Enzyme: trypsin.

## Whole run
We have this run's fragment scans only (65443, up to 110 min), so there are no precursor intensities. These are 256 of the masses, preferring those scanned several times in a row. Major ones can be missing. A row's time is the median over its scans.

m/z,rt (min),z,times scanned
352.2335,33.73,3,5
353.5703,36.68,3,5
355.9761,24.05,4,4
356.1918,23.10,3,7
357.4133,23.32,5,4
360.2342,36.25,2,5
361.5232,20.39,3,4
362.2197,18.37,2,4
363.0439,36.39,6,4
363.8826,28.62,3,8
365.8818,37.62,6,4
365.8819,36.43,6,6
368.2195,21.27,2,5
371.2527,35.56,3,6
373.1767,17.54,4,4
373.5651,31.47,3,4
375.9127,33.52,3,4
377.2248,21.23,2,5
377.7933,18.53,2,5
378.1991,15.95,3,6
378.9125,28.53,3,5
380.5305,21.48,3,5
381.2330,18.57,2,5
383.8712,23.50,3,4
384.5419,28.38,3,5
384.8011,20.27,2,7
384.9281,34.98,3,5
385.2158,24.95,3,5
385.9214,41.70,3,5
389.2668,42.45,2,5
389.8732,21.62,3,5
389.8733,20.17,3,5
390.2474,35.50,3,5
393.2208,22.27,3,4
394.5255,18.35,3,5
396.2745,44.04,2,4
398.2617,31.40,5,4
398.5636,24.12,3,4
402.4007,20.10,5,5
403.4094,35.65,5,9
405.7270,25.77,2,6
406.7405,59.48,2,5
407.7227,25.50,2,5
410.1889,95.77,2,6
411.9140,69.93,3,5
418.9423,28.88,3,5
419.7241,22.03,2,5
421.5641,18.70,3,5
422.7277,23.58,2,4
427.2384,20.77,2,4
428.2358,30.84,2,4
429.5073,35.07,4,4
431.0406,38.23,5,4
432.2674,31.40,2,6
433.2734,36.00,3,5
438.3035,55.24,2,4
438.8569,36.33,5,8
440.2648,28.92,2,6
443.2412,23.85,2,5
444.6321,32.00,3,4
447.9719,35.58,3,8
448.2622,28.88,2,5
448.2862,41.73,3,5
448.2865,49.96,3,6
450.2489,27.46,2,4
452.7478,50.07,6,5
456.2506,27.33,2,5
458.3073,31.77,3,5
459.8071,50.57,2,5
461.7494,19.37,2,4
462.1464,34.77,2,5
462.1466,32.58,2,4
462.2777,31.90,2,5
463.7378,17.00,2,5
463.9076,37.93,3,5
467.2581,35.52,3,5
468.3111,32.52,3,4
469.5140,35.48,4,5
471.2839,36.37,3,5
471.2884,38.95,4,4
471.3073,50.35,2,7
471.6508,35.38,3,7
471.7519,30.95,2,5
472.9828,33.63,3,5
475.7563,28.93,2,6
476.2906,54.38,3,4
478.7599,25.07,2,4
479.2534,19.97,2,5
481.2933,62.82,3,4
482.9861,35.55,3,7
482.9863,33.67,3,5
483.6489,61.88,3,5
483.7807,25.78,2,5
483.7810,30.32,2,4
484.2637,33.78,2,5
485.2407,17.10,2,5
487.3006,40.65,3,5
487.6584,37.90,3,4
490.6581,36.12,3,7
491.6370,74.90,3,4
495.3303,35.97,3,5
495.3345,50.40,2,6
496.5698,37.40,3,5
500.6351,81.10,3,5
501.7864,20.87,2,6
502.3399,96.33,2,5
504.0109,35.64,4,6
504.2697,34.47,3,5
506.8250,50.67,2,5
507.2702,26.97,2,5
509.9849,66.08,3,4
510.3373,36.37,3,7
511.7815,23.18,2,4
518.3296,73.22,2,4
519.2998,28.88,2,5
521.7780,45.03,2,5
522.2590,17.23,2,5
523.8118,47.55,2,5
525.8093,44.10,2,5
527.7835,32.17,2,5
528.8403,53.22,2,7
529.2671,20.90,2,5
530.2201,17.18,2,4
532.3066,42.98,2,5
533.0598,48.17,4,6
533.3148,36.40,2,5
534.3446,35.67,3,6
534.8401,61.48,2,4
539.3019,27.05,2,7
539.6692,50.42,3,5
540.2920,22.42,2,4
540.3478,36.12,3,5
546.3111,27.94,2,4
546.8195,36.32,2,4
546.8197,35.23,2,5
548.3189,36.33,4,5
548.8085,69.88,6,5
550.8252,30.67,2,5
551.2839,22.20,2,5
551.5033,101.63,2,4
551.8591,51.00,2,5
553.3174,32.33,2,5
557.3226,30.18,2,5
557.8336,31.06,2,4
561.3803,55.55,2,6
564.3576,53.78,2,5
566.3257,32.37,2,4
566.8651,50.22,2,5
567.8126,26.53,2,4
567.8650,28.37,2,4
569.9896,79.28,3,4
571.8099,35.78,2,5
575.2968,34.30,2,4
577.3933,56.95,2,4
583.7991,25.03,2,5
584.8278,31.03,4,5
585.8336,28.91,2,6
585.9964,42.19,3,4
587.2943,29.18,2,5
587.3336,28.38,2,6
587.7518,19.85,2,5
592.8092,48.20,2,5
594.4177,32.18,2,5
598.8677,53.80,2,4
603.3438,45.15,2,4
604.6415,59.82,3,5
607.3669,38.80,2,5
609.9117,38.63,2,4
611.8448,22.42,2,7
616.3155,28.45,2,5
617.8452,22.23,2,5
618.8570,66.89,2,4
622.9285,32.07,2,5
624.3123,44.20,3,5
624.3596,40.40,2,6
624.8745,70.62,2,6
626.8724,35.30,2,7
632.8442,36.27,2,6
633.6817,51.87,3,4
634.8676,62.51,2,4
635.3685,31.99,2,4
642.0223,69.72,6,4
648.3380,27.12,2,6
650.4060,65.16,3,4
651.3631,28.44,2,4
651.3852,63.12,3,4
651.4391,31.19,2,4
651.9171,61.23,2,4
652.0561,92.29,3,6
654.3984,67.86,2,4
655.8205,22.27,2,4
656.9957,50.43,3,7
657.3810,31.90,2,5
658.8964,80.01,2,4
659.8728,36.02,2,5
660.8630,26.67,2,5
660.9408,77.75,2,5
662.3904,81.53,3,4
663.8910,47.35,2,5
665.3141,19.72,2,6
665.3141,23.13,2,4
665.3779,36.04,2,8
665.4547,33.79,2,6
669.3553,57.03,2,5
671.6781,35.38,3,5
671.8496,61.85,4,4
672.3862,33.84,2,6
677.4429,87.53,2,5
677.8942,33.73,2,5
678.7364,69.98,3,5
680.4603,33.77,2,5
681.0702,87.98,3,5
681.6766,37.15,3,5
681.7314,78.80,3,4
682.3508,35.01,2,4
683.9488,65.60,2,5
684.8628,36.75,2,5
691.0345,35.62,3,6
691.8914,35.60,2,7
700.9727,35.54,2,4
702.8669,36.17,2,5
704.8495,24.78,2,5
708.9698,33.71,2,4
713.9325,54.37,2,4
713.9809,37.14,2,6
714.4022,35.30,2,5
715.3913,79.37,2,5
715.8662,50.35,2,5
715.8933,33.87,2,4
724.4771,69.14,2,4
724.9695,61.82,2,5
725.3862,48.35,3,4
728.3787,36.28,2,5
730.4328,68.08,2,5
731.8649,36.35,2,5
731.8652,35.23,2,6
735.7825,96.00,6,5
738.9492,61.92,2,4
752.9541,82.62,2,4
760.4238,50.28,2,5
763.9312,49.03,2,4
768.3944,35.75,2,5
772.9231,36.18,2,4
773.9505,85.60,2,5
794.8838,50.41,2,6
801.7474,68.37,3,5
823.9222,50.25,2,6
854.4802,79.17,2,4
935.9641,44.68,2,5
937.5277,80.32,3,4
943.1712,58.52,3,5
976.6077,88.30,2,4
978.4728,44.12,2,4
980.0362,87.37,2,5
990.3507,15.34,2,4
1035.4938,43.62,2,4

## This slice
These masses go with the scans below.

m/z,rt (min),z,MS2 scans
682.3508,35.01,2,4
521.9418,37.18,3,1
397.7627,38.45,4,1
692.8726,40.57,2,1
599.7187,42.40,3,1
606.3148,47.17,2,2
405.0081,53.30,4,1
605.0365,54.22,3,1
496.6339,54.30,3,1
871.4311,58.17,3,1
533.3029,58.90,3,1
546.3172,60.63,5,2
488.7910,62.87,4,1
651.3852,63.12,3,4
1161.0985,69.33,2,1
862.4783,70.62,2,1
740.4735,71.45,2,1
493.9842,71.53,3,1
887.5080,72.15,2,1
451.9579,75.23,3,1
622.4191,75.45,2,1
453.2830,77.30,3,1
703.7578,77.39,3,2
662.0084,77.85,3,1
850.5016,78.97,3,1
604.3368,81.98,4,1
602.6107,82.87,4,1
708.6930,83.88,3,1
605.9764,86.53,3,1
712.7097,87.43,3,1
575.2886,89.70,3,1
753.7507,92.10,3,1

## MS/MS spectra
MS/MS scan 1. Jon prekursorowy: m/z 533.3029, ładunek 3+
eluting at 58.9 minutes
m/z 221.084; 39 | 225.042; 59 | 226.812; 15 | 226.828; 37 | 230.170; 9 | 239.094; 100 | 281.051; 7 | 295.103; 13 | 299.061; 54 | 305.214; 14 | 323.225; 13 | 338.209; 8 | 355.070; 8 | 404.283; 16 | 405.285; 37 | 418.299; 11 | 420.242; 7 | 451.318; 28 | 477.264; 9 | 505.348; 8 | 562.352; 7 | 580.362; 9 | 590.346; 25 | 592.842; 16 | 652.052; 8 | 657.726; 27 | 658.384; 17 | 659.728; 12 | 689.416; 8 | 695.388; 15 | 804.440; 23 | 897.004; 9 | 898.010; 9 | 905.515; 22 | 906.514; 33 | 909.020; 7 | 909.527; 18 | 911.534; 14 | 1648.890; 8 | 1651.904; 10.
Peptide: [+304.2071]-DGLVDVDEK[+304.2071]
Match probability: 0.99
Ion assignments: 451.318 [y1] | 580.362 [y2] | 695.388 [y3] | 420.242 [b1] | 477.264 [b2] | 590.346 [b3] | 689.416 [b4] | 804.440 [b5] | 562.352 [a3] | 305.214 [tag ion]

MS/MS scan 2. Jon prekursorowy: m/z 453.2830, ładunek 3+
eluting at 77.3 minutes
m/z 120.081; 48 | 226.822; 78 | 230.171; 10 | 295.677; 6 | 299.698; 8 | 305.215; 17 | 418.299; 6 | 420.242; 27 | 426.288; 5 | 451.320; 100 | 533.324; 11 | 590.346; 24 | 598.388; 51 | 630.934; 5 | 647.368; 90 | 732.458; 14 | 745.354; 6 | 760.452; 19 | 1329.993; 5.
Peptide: [+304.2071]-DLGGLFK[+304.2071]
Match probability: 0.99
Ion assignments: 451.320 [y1] | 598.388 [y2] | 299.698 [y2^2] | 420.242 [b1] | 533.324 [b2] | 590.346 [b3] | 647.368 [b4] | 760.452 [b5] | 732.458 [a5] | 120.081 [Imm-F] | 305.215 [tag ion]

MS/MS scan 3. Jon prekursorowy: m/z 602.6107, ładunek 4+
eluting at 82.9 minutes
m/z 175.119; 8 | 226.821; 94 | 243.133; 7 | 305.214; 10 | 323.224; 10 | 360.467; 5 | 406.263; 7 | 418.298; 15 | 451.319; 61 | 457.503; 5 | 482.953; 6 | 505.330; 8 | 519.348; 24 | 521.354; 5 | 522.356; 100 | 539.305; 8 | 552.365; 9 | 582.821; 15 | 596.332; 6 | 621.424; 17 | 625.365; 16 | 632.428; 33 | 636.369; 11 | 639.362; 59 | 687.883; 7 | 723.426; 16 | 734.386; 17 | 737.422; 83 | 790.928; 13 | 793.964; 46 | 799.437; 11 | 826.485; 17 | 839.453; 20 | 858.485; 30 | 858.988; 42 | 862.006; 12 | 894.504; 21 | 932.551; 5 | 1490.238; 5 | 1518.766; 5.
Peptide: [+304.2071]-ISNIREM[+15.9949]LPVLEAVAK[+304.2071]
Match probability: 0.99
Ion assignments: 451.319 [y1] | 522.356 [y2] | 621.424 [y3] | 418.298 [b1] | 505.330 [b2] | 582.821 [b7^2] | 639.362 [b8^2] | 687.883 [b9^2] | 737.422 [b10^2] | 793.964 [b11^2] | 858.485 [b12^2] | 243.133 [int LE] | 305.214 [tag ion] | 858.988 [b12^2 isotope]

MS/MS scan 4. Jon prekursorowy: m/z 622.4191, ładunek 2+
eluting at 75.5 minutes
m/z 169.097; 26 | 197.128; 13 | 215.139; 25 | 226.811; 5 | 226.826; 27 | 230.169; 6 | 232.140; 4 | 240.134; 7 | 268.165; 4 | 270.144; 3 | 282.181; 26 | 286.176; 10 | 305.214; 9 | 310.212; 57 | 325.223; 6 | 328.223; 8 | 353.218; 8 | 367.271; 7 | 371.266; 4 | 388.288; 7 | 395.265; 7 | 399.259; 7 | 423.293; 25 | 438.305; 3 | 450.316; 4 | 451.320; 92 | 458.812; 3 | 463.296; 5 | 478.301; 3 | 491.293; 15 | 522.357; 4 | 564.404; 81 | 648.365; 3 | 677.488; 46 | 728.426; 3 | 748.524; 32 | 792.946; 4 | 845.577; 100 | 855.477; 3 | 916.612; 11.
Peptide: LTIAPALLK[+304.2071]
Match probability: 0.99
Ion assignments: 451.320 [y1] | 564.404 [y2] | 677.488 [y3] | 748.524 [y4] | 845.577 [y5] | 423.293 [y5^2] | 916.612 [y6] | 458.812 [y6^2] | 215.139 [b2] | 328.223 [b3] | 399.259 [b4] | 197.128 [b2-H2O] | 310.212 [b3-H2O] | 478.301 [b5-H2O] | 371.266 [a4] | 169.097 [int AP] | 240.134 [int APA] | 268.165 [int TIA-H2O] | 282.181 [int IAP] | 286.176 [int TIA] | 353.218 [int IAPA] | 395.265 [int PALL] | 305.214 [tag ion]

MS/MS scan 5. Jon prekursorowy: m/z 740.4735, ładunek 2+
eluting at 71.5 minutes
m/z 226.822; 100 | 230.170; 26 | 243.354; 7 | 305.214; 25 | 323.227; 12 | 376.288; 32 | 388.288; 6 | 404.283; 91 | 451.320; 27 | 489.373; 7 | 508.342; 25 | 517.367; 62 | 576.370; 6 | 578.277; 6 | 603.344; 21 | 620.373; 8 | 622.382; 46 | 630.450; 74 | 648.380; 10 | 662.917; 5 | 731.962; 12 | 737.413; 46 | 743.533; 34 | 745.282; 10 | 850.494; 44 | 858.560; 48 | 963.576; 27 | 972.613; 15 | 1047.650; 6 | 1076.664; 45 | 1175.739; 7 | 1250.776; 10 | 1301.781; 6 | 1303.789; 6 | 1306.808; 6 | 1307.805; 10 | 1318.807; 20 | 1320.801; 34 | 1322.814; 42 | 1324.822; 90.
Peptide: [+304.2071]-VLLIDNGK[+304.2071]
Match probability: 0.99
Ion assignments: 451.320 [y1] | 508.342 [y2] | 622.382 [y3] | 737.413 [y4] | 850.494 [y5] | 963.576 [y6] | 1076.664 [y7] | 404.283 [b1] | 517.367 [b2] | 630.450 [b3] | 743.533 [b4] | 858.560 [b5] | 972.613 [b6] | 376.288 [a1] | 489.373 [a2] | 731.962 [precursor-NH3^2] | 305.214 [tag ion]

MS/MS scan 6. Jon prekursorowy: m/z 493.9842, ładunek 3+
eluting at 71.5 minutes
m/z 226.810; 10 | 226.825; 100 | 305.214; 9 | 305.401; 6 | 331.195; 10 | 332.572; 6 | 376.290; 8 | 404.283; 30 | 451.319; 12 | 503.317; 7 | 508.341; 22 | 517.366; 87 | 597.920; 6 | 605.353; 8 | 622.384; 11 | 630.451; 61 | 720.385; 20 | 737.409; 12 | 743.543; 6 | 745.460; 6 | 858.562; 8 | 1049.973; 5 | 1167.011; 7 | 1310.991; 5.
The same neutral mass as scan 5, at another charge and at about the same time. Recurring here: scan 5's b1, b2, b3, b5, y1, y2, y3 and y4.
Peptide: [+304.2071]-VLLIDNGK[+304.2071]
Match probability: 0.99
Ion assignments: 451.319 [y1] | 508.341 [y2] | 622.384 [y3] | 737.409 [y4] | 404.283 [b1] | 517.366 [b2] | 630.451 [b3] | 858.562 [b5] | 605.353 [y3-NH3] | 720.385 [y4-NH3] | 376.290 [a1] | 305.214 [tag ion]

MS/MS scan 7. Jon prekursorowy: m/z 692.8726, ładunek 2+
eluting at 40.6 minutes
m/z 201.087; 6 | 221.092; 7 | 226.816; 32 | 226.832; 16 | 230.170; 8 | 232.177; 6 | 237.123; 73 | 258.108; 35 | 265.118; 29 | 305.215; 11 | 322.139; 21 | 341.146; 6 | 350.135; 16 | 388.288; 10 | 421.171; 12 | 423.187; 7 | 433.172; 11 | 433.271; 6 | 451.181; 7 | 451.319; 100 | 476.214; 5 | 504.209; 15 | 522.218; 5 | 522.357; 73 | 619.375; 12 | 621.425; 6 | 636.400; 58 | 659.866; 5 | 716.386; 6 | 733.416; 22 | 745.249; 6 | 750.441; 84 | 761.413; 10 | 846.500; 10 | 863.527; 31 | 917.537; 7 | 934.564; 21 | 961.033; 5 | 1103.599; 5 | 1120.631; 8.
Peptide: TYGEALNNAK[+304.2071]
Match probability: 0.99
Ion assignments: 451.319 [y1] | 522.357 [y2] | 636.400 [y3] | 750.441 [y4] | 863.527 [y5] | 934.564 [y6] | 1120.631 [y8] | 265.118 [b2] | 322.139 [b3] | 451.181 [b4] | 522.218 [b5] | 619.375 [y3-NH3] | 733.416 [y4-NH3] | 846.500 [y5-NH3] | 917.537 [y6-NH3] | 1103.599 [y8-NH3] | 433.172 [b4-H2O] | 504.209 [b5-H2O] | 237.123 [a2] | 423.187 [a4] | 201.087 [int EA] | 221.092 [int YG] | 258.108 [int GEA] | 350.135 [int YGE] | 421.171 [int YGEA] | 305.215 [tag ion]

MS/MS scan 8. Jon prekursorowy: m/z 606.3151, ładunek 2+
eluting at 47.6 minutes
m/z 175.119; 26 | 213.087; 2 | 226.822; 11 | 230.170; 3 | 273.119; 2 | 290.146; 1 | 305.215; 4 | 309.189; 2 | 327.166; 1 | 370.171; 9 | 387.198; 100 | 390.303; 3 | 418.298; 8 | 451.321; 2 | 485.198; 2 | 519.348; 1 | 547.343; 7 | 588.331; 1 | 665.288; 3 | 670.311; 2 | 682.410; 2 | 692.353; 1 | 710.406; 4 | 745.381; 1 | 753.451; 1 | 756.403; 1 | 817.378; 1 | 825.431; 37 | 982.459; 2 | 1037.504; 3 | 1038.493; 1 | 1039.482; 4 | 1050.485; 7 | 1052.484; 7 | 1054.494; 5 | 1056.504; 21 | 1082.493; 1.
Peptide: [+304.2071]-LEYDPN[+0.9840]R
Match probability: 0.50
Other candidates: [+304.2071]-IEYDPN[+0.9840]R, probability 0.50
Ion assignments, assuming the first: 175.119 [y1] | 290.146 [y2] | 387.198 [y3] | 665.288 [y5] | 418.298 [b1] | 547.343 [b2] | 710.406 [b3] | 825.431 [b4] | 1037.504 [b6] | 273.119 [y2-NH3] | 370.171 [y3-NH3] | 485.198 [y4-NH3] | 390.303 [a1] | 519.348 [a2] | 682.410 [a3] | 213.087 [int DP] | 305.215 [tag ion]

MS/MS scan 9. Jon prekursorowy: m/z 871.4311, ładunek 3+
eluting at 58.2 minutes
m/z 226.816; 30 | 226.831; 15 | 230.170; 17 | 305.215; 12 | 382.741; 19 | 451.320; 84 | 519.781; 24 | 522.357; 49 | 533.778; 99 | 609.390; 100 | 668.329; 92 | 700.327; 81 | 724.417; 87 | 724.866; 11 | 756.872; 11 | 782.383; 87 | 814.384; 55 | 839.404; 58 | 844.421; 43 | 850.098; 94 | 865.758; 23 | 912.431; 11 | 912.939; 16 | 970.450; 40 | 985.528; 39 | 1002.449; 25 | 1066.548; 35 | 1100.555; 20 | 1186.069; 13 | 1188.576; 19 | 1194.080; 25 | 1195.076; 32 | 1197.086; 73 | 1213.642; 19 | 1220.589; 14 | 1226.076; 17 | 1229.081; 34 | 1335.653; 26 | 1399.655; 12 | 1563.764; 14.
Peptide: [+304.2071]-YRPETDM[+15.9949]ADLDNFDSAK[+304.2071]
Match probability: 0.99
Ion assignments: 451.320 [y1] | 522.357 [y2] | 609.390 [y3] | 724.417 [y4] | 985.528 [y6] | 1100.555 [y7] | 1213.642 [y8] | 1066.548 [b6] | 533.778 [b6^2] | 1399.655 [b9] | 700.327 [b9^2] | 756.872 [b10^2] | 814.384 [b11^2] | 1002.449 [b14^2] | 1335.653 [b9-CH4SO] | 1563.764 [b11-CH4SO] | 850.098 [precursor-CH4SO^3] | 865.758 [precursor-NH3^3] | 305.215 [tag ion]

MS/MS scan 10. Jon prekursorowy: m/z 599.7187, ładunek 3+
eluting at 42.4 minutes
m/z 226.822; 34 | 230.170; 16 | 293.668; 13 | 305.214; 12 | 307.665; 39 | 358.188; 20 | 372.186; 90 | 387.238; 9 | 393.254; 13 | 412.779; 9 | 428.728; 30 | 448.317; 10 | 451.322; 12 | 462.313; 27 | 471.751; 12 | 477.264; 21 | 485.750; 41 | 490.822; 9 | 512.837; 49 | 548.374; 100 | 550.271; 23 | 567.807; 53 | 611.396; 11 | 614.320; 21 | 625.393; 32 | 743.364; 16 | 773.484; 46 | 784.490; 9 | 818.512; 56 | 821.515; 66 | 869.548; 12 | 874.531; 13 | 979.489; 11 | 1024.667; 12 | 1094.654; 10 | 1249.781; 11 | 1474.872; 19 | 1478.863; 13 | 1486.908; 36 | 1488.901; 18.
Peptide: [+304.2071]-SK[+304.2071]VTPQPK[+304.2071]
Match probability: 0.99
Ion assignments: 451.322 [y1] | 548.374 [y2] | 773.484 [y4] | 874.531 [y5] | 412.779 [b2^2] | 462.313 [b3^2] | 1024.667 [b4] | 512.837 [b4^2] | 1249.781 [b6] | 625.393 [b6^2] | 305.214 [tag ion]

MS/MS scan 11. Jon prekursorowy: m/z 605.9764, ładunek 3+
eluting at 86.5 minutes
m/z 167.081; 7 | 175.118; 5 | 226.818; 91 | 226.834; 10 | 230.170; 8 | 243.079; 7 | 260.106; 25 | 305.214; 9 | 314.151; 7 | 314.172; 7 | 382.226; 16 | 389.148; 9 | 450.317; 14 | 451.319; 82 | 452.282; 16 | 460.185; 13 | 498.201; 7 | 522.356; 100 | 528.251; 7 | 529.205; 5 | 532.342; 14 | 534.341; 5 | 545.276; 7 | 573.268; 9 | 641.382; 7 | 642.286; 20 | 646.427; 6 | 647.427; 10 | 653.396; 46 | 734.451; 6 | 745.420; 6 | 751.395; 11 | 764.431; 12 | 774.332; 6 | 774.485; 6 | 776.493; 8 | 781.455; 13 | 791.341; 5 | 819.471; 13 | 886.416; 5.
Peptide: MQEALMSLMQMAK[+304.2071]
Match probability: 0.99
Ion assignments: 451.319 [y1] | 522.356 [y2] | 653.396 [y3] | 781.455 [y4] | 260.106 [b2] | 389.148 [b3] | 460.185 [b4] | 573.268 [b5] | 791.341 [b7] | 764.431 [y4-NH3] | 243.079 [b2-NH3] | 886.416 [b8-H2O] | 545.276 [a5] | 314.172 [int EAL] | 305.214 [tag ion]

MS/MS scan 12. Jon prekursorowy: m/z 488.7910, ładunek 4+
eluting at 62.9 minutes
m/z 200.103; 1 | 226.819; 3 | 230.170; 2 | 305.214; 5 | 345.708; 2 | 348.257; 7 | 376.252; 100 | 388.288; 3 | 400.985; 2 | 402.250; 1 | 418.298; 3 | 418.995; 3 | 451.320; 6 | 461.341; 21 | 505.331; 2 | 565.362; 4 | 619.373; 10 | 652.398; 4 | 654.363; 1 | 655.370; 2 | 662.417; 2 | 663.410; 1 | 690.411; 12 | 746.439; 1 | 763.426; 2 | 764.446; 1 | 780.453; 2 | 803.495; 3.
Peptide: [+304.2071]-LSNALVAAQQSNK[+304.2071]
Match probability: 0.99
Ion assignments: 451.320 [y1] | 565.362 [y2] | 652.398 [y3] | 780.453 [y4] | 418.298 [b1] | 505.331 [b2] | 619.373 [b3] | 690.411 [b4] | 803.495 [b5] | 763.426 [y4-NH3] | 662.417 [a4] | 305.214 [tag ion]

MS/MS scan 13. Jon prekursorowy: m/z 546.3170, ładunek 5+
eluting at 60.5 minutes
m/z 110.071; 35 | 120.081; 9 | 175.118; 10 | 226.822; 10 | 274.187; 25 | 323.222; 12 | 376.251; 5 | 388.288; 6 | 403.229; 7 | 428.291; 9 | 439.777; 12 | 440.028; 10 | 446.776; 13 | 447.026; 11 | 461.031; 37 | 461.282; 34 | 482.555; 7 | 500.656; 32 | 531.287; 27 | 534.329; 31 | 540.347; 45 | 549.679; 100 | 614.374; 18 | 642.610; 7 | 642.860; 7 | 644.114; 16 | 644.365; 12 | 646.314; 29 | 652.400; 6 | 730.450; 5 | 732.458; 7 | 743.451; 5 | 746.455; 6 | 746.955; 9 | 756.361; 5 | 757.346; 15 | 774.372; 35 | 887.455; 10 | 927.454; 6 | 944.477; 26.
Peptide: [+304.2071]-ALRPLPDK[+304.2071]FHGLQDQEVR
Match probability: 0.99
Ion assignments: 175.118 [y1] | 274.187 [y2] | 403.229 [y3] | 531.287 [y4] | 646.314 [y5] | 774.372 [y6] | 887.455 [y7] | 944.477 [y8] | 376.251 [b1] | 323.222 [b3^2] | 428.291 [b5^2] | 534.329 [b7^2] | 500.656 [b8^3] | 549.679 [b9^3] | 614.374 [b11^3] | 756.361 [y6-H2O] | 757.346 [y6-NH3] | 927.454 [y8-NH3] | 110.071 [Imm-H] | 120.081 [Imm-F]

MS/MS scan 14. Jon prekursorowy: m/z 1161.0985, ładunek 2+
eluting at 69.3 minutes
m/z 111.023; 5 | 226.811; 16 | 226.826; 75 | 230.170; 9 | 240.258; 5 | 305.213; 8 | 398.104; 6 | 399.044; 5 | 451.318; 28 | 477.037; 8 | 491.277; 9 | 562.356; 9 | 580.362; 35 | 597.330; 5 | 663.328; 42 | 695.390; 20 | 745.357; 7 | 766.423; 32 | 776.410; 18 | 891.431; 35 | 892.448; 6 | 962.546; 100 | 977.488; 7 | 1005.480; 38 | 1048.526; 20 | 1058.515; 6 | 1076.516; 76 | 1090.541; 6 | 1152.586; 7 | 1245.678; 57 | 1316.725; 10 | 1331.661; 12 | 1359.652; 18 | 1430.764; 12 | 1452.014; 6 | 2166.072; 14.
Peptide: [+304.2071]-GEGDIDNAPWPVADEK[+304.2071]
Match probability: 0.99
Ion assignments: 451.318 [y1] | 580.362 [y2] | 695.390 [y3] | 766.423 [y4] | 962.546 [y6] | 1245.678 [y8] | 1316.725 [y9] | 1430.764 [y10] | 491.277 [b2] | 663.328 [b4] | 776.410 [b5] | 891.431 [b6] | 1005.480 [b7] | 1076.516 [b8] | 1359.652 [b10] | 562.356 [y2-H2O] | 1058.515 [b8-H2O] | 977.488 [a7] | 1048.526 [a8] | 1331.661 [a10] | 1152.586 [precursor-NH3^2] | 305.213 [tag ion]

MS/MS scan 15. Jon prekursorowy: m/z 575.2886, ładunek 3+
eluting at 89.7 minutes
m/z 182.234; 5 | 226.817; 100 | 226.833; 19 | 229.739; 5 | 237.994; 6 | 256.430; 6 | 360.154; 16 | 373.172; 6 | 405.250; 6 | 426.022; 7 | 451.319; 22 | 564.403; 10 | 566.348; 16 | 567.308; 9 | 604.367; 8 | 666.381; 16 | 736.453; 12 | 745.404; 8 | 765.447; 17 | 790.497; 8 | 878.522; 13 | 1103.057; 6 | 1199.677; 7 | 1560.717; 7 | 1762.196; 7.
Peptide: no confident match

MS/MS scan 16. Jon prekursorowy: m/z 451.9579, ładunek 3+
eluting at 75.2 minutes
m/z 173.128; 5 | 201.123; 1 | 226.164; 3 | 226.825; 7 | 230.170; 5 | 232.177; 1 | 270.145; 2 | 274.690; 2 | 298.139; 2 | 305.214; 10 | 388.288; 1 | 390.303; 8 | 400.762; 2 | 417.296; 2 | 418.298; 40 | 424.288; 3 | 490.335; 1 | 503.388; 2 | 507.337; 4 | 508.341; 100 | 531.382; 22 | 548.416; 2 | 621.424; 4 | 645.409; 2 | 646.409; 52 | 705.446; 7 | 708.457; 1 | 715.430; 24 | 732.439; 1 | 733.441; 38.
Peptide: [+304.2071]-LLDSLGK[+304.2071]
Match probability: 0.99
Ion assignments: 226.164 [y1^2] | 508.341 [y2] | 621.424 [y3] | 708.457 [y4] | 418.298 [b1] | 531.382 [b2] | 646.409 [b3] | 733.441 [b4] | 715.430 [b4-H2O] | 390.303 [a1] | 503.388 [a2] | 705.446 [a4] | 173.128 [int SL-CO] | 201.123 [int SL] | 305.214 [tag ion]

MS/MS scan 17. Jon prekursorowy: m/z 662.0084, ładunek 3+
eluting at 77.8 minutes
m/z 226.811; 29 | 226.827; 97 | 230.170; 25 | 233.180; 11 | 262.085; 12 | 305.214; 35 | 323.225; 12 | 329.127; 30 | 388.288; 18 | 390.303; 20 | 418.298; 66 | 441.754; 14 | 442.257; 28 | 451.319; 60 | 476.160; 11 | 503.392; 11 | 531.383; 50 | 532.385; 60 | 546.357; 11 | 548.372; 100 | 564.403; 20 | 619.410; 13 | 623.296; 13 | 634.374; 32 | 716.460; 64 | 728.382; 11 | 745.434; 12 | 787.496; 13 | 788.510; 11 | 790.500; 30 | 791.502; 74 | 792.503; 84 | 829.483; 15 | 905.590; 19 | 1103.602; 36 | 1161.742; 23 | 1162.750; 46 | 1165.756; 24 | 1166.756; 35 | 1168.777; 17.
Peptide: none found

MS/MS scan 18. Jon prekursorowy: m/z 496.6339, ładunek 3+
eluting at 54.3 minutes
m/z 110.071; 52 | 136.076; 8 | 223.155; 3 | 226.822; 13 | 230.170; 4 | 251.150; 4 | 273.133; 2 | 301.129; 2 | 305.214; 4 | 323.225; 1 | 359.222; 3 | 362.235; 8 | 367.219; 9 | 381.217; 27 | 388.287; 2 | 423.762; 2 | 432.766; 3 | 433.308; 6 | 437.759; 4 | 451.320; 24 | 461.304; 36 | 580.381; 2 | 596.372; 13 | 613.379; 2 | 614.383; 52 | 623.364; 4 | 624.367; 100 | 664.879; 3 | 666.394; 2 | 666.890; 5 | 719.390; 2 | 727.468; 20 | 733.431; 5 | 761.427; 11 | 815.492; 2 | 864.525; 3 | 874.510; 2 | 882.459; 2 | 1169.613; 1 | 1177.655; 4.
Peptide: [+304.2071]-GVYHLYK[+304.2071]
Match probability: 0.99
Ion assignments: 451.320 [y1] | 614.383 [y2] | 727.468 [y3] | 864.525 [y4] | 432.766 [y4^2] | 362.235 [b1] | 461.304 [b2] | 624.367 [b3] | 761.427 [b4] | 381.217 [b4^2] | 874.510 [b5] | 437.759 [b5^2] | 433.308 [a2] | 596.372 [a3] | 733.431 [a4] | 223.155 [int HL-CO] | 251.150 [int HL] | 273.133 [int YH-CO] | 301.129 [int YH] | 110.071 [Imm-H] | 136.076 [Imm-Y] | 305.214 [tag ion]

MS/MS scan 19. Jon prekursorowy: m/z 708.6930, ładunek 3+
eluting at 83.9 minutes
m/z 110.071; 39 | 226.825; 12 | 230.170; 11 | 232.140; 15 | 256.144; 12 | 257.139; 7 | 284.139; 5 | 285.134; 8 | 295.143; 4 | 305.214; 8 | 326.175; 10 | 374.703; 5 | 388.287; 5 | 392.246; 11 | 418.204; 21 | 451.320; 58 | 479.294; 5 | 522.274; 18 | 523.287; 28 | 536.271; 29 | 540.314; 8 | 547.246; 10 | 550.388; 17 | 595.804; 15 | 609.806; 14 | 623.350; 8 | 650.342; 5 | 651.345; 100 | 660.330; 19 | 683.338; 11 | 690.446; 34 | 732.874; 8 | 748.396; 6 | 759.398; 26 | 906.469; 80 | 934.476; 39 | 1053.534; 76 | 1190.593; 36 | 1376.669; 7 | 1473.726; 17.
Peptide: [+304.2071]-SMQPWHFFVIEGEGR
Match probability: 0.99
Ion assignments: 232.140 [y2] | 418.204 [y4] | 547.246 [y5] | 660.330 [y6] | 759.398 [y7] | 906.469 [y8] | 1053.534 [y9] | 1190.593 [y10] | 595.804 [y10^2] | 1376.669 [y11] | 1473.726 [y12] | 392.246 [b1] | 523.287 [b2] | 651.345 [b3] | 748.396 [b4] | 934.476 [b5] | 536.271 [b6^2] | 609.806 [b7^2] | 683.338 [b8^2] | 732.874 [b9^2] | 623.350 [a3] | 256.144 [int PW-CO] | 257.139 [int HF-CO] | 284.139 [int PW] | 285.134 [int HF] | 295.143 [int FF] | 110.071 [Imm-H] | 305.214 [tag ion]

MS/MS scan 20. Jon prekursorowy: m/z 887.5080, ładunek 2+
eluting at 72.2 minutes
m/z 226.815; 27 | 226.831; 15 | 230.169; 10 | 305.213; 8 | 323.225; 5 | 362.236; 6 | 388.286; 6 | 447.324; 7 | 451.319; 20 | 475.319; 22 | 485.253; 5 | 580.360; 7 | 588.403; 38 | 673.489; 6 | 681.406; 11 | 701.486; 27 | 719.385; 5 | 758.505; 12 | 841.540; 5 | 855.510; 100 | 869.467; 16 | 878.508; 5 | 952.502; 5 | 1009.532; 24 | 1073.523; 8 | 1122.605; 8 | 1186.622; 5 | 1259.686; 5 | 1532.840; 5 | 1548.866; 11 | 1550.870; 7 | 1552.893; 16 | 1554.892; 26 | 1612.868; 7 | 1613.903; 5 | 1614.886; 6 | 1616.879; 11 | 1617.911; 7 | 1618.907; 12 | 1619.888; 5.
Peptide: [+304.2071]-GLLIGM[+15.9949]GMTEK[+304.2071]
Match probability: 0.95
Ion assignments: 451.319 [y1] | 580.360 [y2] | 681.406 [y3] | 869.467 [y5] | 1073.523 [y7] | 1186.622 [y8] | 362.236 [b1] | 475.319 [b2] | 588.403 [b3] | 701.486 [b4] | 758.505 [b5] | 952.502 [y6-CH4SO] | 1009.532 [y7-CH4SO] | 1122.605 [y8-CH4SO] | 841.540 [b6-CH4SO] | 447.324 [a2] | 673.489 [a4] | 855.510 [precursor-CH4SO^2] | 878.508 [precursor-H2O^2] | 305.213 [tag ion]

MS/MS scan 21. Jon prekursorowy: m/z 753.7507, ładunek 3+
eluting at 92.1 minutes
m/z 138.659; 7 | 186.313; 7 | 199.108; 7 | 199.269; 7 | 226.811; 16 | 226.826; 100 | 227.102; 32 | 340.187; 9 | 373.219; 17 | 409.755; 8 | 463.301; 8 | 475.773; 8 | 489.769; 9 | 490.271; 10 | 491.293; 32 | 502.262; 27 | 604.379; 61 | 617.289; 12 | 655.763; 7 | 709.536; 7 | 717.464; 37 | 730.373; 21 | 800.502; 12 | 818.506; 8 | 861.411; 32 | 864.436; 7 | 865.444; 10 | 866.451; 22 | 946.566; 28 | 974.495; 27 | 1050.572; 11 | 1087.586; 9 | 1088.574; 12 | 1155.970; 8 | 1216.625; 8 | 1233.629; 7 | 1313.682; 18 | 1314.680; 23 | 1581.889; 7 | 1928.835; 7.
Peptide: [+304.2071]-WLLTQPEILMLDEPTR
Match probability: 0.99
Ion assignments: 373.219 [y3] | 502.262 [y4] | 617.289 [y5] | 730.373 [y6] | 861.411 [y7] | 974.495 [y8] | 1087.586 [y9] | 1216.625 [y10] | 1313.682 [y11] | 491.293 [b1] | 604.379 [b2] | 717.464 [b3] | 818.506 [b4] | 946.566 [b5] | 800.502 [b4-H2O] | 463.301 [a1] | 199.108 [int PT] | 227.102 [int PE] | 340.187 [int PEI] | 1314.680 [y11 isotope]

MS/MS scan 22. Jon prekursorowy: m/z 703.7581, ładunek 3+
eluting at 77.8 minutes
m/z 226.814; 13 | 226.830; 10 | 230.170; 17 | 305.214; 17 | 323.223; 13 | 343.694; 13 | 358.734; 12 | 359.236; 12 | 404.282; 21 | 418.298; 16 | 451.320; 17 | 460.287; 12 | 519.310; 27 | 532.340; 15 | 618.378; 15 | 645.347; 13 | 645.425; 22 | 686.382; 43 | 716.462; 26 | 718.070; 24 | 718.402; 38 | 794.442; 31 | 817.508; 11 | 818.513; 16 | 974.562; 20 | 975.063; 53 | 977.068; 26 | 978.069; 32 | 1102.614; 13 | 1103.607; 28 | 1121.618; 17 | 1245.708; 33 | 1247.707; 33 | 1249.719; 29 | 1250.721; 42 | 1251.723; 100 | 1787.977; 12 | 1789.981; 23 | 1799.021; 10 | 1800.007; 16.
Peptide: [+304.2071]-VDVFAEFNK[+304.2071]K[+304.2071]
Match probability: 0.35
Ion assignments: 451.320 [y1] | 404.282 [b1] | 519.310 [b2] | 618.378 [b3] | 305.214 [tag ion]

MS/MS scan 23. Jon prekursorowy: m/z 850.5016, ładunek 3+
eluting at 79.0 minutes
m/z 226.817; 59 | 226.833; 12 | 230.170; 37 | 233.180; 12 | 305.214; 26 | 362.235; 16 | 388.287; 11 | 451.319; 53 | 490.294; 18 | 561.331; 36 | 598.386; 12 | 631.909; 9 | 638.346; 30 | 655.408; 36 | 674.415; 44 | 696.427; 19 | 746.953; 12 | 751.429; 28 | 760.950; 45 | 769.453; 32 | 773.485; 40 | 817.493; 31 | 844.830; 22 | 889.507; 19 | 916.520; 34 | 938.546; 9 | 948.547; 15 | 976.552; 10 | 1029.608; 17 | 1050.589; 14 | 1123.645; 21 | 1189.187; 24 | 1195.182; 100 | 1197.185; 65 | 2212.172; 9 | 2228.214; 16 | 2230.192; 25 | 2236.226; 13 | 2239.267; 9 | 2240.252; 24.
Peptide: [+304.2071]-GQALVGK[+304.2071]EEIFNGFK[+304.2071]
Match probability: 0.99
Ion assignments: 451.319 [y1] | 598.386 [y2] | 655.408 [y3] | 769.453 [y4] | 916.520 [y5] | 1029.608 [y6] | 938.546 [y11^2] | 362.235 [b1] | 490.294 [b2] | 561.331 [b3] | 674.415 [b4] | 773.485 [b5] | 631.909 [b7^2] | 696.427 [b8^2] | 760.950 [b9^2] | 817.493 [b10^2] | 976.552 [b13^2] | 844.830 [precursor-NH3^3] | 305.214 [tag ion]

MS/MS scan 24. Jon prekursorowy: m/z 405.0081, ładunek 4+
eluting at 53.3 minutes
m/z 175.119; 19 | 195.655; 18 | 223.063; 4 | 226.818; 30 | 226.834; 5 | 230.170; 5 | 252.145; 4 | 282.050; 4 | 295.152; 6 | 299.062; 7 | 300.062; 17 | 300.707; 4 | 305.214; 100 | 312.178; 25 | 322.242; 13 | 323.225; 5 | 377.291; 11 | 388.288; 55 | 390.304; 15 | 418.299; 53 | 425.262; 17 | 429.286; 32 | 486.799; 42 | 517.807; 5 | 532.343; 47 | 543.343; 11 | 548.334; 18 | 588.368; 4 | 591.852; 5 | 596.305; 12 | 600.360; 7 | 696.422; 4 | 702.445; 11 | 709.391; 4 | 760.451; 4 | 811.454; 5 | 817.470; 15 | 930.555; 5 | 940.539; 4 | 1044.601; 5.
Peptide: [+304.2071]-INLDK[+304.2071]IHR
Match probability: 0.99
Ion assignments: 175.119 [y1] | 312.178 [y2] | 425.262 [y3] | 429.286 [y4^2] | 486.799 [y5^2] | 543.343 [y6^2] | 600.360 [y7^2] | 418.299 [b1] | 532.343 [b2] | 760.451 [b4] | 295.152 [y2-NH3] | 591.852 [y7-NH3^2] | 588.368 [b5-NH3^2] | 390.304 [a1] | 548.334 [int DK[+304.2071]] | 305.214 [tag ion]

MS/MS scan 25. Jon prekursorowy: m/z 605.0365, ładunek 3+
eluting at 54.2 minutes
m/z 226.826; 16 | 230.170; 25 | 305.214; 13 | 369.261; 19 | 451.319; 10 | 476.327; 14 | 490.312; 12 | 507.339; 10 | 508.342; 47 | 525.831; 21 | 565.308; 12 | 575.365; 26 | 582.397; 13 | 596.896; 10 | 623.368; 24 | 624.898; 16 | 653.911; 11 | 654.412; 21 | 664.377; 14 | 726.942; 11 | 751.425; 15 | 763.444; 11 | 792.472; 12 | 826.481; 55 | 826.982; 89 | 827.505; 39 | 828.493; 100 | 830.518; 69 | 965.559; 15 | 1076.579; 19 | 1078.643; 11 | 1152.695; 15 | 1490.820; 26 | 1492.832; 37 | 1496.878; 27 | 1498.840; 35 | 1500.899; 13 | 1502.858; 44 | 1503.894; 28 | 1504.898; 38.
Peptide: [+304.2071]-K[+304.2071]QNAVVFGVSR
Match probability: 0.99
Ion assignments: 565.308 [y5] | 664.377 [y6] | 763.444 [y7] | 1076.579 [y10] | 369.261 [b1^2] | 490.312 [b3^2] | 525.831 [b4^2] | 575.365 [b5^2] | 624.898 [b6^2] | 726.942 [b8^2] | 305.214 [tag ion]

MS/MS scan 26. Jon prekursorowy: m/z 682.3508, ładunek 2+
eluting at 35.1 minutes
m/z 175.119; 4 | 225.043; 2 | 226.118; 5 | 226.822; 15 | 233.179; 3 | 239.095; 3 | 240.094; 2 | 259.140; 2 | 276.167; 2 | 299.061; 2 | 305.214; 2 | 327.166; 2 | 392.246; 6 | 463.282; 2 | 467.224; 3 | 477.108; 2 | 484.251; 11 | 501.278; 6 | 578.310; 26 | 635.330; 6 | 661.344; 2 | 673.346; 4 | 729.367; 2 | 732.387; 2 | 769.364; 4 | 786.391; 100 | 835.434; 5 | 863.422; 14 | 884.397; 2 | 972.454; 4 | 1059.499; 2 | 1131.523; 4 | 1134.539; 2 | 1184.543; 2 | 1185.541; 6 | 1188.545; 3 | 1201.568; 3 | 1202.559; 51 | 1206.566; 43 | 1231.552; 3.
Peptide: [+304.2071]-SADGPMPQTR
Match probability: 0.99
Ion assignments: 175.119 [y1] | 276.167 [y2] | 501.278 [y4] | 729.367 [y6] | 786.391 [y7] | 972.454 [y9] | 392.246 [b1] | 463.282 [b2] | 578.310 [b3] | 635.330 [b4] | 732.387 [b5] | 863.422 [b6] | 259.140 [y2-NH3] | 484.251 [y4-NH3] | 769.364 [y7-NH3] | 884.397 [y8-NH3] | 835.434 [a6] | 673.346 [precursor-H2O^2] | 226.118 [int PQ] | 327.166 [int PQT] | 305.214 [tag ion]

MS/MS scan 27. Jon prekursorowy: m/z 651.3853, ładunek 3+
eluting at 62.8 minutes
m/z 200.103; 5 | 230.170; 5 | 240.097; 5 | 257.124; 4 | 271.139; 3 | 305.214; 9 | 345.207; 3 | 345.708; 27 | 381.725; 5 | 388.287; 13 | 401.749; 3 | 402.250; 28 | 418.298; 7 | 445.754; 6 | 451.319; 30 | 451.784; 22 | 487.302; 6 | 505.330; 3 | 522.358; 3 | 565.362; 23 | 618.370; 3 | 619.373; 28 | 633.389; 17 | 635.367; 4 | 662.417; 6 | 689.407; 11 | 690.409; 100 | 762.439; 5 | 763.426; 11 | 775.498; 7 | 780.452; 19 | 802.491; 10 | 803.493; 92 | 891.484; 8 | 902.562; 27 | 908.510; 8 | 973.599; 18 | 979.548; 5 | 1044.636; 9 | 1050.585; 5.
The same neutral mass as scan 12, at another charge and at about the same time. The peaks in common include that scan's b1, b2, b3, b4, b5, y1, y2 and y4.
Peptide: [+304.2071]-LSNALVAAQQSNK[+304.2071]
Match probability: 0.99
Ion assignments: 451.319 [y1] | 565.362 [y2] | 780.452 [y4] | 908.510 [y5] | 979.548 [y6] | 1050.585 [y7] | 418.298 [b1] | 505.330 [b2] | 619.373 [b3] | 690.409 [b4] | 803.493 [b5] | 902.562 [b6] | 973.599 [b7] | 1044.636 [b8] | 635.367 [y3-NH3] | 762.439 [y4-H2O] | 763.426 [y4-NH3] | 381.725 [y4-H2O^2] | 891.484 [y5-NH3] | 445.754 [y5-H2O^2] | 662.417 [a4] | 775.498 [a5] | 200.103 [int AQ] | 257.124 [int QQ] | 271.139 [int AAQ] | 305.214 [tag ion]

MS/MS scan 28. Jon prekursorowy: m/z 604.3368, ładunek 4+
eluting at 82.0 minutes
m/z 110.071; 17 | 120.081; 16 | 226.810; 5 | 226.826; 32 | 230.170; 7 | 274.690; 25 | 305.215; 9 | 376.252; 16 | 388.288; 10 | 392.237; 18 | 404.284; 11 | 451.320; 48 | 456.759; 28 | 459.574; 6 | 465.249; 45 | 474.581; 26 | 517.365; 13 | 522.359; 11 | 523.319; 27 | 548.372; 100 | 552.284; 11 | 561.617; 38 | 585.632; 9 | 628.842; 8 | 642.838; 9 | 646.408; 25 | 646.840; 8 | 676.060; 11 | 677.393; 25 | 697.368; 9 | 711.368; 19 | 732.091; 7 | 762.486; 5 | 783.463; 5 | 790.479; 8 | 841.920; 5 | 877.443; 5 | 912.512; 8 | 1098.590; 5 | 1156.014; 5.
Peptide: [+304.2071]-VLEHEWWHFNALPK[+304.2071]
Match probability: 0.99
Ion assignments: 451.320 [y1] | 548.372 [y2] | 274.690 [y2^2] | 404.284 [b1] | 517.365 [b2] | 646.408 [b3] | 783.463 [b4] | 392.237 [b4^2] | 912.512 [b5] | 456.759 [b5^2] | 1098.590 [b6] | 642.838 [b7^2] | 711.368 [b8^2] | 474.581 [b8^3] | 841.920 [b10^2] | 561.617 [b10^3] | 877.443 [b11^2] | 110.071 [Imm-H] | 120.081 [Imm-F] | 305.215 [tag ion]

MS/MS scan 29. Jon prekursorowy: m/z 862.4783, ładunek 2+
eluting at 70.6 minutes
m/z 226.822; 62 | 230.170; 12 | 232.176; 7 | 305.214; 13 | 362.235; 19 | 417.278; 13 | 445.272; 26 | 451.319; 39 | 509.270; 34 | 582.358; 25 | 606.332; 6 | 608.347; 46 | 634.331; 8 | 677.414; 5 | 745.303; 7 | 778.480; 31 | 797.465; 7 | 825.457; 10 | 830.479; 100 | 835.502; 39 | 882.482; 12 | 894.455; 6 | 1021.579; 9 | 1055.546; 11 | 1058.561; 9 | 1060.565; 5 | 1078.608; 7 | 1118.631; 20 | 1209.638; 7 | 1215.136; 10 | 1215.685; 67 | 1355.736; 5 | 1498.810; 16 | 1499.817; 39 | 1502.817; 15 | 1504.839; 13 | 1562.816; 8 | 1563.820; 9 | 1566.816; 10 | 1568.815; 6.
Peptide: [+304.2071]-GM[+15.9949]PPWGPVMK[+304.2071]
Match probability: 0.99
Ion assignments: 451.319 [y1] | 582.358 [y2] | 778.480 [y4] | 835.502 [y5] | 1021.579 [y6] | 1118.631 [y7] | 1215.685 [y8] | 608.347 [y8^2] | 362.235 [b1] | 509.270 [b2] | 445.272 [b2-CH4SO] | 825.457 [b5-CH4SO] | 882.482 [b6-CH4SO] | 1209.638 [b9-CH4SO] | 830.479 [precursor-CH4SO^2] | 634.331 [int PPWGPV] | 305.214 [tag ion]

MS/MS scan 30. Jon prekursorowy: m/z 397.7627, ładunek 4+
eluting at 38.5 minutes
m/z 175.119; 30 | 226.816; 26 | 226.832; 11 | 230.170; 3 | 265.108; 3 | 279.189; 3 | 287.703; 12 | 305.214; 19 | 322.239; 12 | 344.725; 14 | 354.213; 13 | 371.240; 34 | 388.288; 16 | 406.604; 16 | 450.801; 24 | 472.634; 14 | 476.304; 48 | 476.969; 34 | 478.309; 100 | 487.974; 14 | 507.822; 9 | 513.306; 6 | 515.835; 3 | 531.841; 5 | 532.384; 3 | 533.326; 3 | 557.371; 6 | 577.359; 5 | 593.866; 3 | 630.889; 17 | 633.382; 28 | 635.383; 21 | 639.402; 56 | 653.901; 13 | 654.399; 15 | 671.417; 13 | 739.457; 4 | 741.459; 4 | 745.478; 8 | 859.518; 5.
Peptide: [+304.2071]-LRNPK[+304.2071]PVR
Match probability: 0.95
Ion assignments: 175.119 [y1] | 371.240 [y3] | 450.801 [y5^2] | 507.822 [y6^2] | 287.703 [b2^2] | 344.725 [b3^2] | 406.604 [b5^3] | 354.213 [y3-NH3] | 577.359 [y7-NH3^2] | 557.371 [b2-NH3] | 279.189 [b2-NH3^2] | 671.417 [b3-NH3] | 741.459 [int NPK[+304.2071]P] | 305.214 [tag ion]

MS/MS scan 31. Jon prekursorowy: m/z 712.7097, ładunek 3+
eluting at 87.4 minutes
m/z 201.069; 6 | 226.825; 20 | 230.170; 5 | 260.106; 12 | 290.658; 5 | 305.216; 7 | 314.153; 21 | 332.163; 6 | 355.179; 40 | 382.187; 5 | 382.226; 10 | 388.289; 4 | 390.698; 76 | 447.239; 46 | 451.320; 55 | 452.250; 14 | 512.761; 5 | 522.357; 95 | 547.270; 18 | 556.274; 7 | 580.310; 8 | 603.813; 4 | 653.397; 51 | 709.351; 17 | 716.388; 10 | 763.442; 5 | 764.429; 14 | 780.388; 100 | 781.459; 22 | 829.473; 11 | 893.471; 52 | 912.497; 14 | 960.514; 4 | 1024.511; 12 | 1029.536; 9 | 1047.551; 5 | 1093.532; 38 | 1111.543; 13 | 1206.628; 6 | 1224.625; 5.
Compared with scan 11, the neutral mass is about 320.20 Da heavier. Recurring here: that scan's y1, y2, y3 and y4. Moved by the same mass: that scan's b2 to 580.310, b3 to 709.351, b4 to 780.388, b5 to 893.471, b7 to 1111.543.
Peptide: [+304.2071]-M[+15.9949]QEALMSLMQMAK[+304.2071]
Match probability: 0.99
Ion assignments: 451.320 [y1] | 522.357 [y2] | 653.397 [y3] | 781.459 [y4] | 912.497 [y5] | 452.250 [b1] | 580.310 [b2] | 709.351 [b3] | 780.388 [b4] | 893.471 [b5] | 1024.511 [b6] | 1111.543 [b7] | 1224.625 [b8] | 763.442 [y4-H2O] | 764.429 [y4-NH3] | 716.388 [b4-CH4SO] | 829.473 [b5-CH4SO] | 960.514 [b6-CH4SO] | 1047.551 [b7-CH4SO] | 1093.532 [b7-H2O] | 1206.628 [b8-H2O] | 260.106 [int MQ] | 314.153 [int LMS-H2O] | 332.163 [int LMS] | 305.216 [tag ion]

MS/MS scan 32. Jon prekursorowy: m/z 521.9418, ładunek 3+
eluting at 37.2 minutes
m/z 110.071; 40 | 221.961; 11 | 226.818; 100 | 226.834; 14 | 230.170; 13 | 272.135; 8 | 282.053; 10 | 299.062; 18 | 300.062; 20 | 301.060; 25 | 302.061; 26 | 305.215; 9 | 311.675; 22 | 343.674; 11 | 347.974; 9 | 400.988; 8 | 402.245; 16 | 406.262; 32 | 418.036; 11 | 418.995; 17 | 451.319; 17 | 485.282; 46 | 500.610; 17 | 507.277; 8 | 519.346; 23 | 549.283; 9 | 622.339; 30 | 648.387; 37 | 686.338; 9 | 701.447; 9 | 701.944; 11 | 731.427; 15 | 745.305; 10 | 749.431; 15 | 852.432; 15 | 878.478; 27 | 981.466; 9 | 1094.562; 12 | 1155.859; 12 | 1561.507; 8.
Peptide: [+304.2071]-TLETEHM[+15.9949]LNR
Match probability: 0.99
Ion assignments: 402.245 [y3] | 549.283 [y4] | 686.338 [y5] | 343.674 [y5^2] | 406.262 [b1] | 519.346 [b2] | 648.387 [b3] | 749.431 [b4] | 878.478 [b5] | 272.135 [y2-NH3] | 485.282 [y4-CH4SO] | 622.339 [y5-CH4SO] | 311.675 [y5-CH4SO^2] | 852.432 [y7-CH4SO] | 1094.562 [y9-CH4SO] | 731.427 [b4-H2O] | 500.610 [precursor-CH4SO^3] | 110.071 [Imm-H] | 305.215 [tag ion]

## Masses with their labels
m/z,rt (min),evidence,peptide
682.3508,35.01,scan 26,[+304.2071]-SADGPMPQTR
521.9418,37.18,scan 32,[+304.2071]-TLETEHM[+15.9949]LNR
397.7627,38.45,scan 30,[+304.2071]-LRNPK[+304.2071]PVR
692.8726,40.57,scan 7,TYGEALNNAK[+304.2071]
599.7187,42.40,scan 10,[+304.2071]-SK[+304.2071]VTPQPK[+304.2071]
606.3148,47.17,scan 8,[+304.2071]-LEYDPN[+0.9840]R (I or L uncertain)
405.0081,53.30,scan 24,[+304.2071]-INLDK[+304.2071]IHR
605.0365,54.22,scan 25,[+304.2071]-K[+304.2071]QNAVVFGVSR
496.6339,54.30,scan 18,[+304.2071]-GVYHLYK[+304.2071]
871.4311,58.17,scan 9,[+304.2071]-YRPETDM[+15.9949]ADLDNFDSAK[+304.2071]
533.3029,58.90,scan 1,[+304.2071]-DGLVDVDEK[+304.2071]
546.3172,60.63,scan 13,[+304.2071]-ALRPLPDK[+304.2071]FHGLQDQEVR
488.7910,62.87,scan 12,[+304.2071]-LSNALVAAQQSNK[+304.2071]
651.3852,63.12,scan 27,[+304.2071]-LSNALVAAQQSNK[+304.2071]
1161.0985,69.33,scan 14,[+304.2071]-GEGDIDNAPWPVADEK[+304.2071]
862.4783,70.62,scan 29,[+304.2071]-GM[+15.9949]PPWGPVMK[+304.2071]
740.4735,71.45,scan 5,[+304.2071]-VLLIDNGK[+304.2071]
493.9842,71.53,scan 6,[+304.2071]-VLLIDNGK[+304.2071]
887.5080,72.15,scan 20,[+304.2071]-GLLIGM[+15.9949]GMTEK[+304.2071]
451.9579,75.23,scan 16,[+304.2071]-LLDSLGK[+304.2071]
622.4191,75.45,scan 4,LTIAPALLK[+304.2071]
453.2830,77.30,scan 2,[+304.2071]-DLGGLFK[+304.2071]
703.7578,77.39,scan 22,[+304.2071]-VDVFAEFNK[+304.2071]K[+304.2071] (only a guess)
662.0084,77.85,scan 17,no label
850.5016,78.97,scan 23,[+304.2071]-GQALVGK[+304.2071]EEIFNGFK[+304.2071]
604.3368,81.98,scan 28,[+304.2071]-VLEHEWWHFNALPK[+304.2071]
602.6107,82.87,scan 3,[+304.2071]-ISNIREM[+15.9949]LPVLEAVAK[+304.2071]
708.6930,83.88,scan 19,[+304.2071]-SMQPWHFFVIEGEGR
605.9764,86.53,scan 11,MQEALMSLMQMAK[+304.2071]
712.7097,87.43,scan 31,[+304.2071]-M[+15.9949]QEALMSLMQMAK[+304.2071]
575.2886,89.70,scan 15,no label
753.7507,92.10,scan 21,[+304.2071]-WLLTQPEILMLDEPTR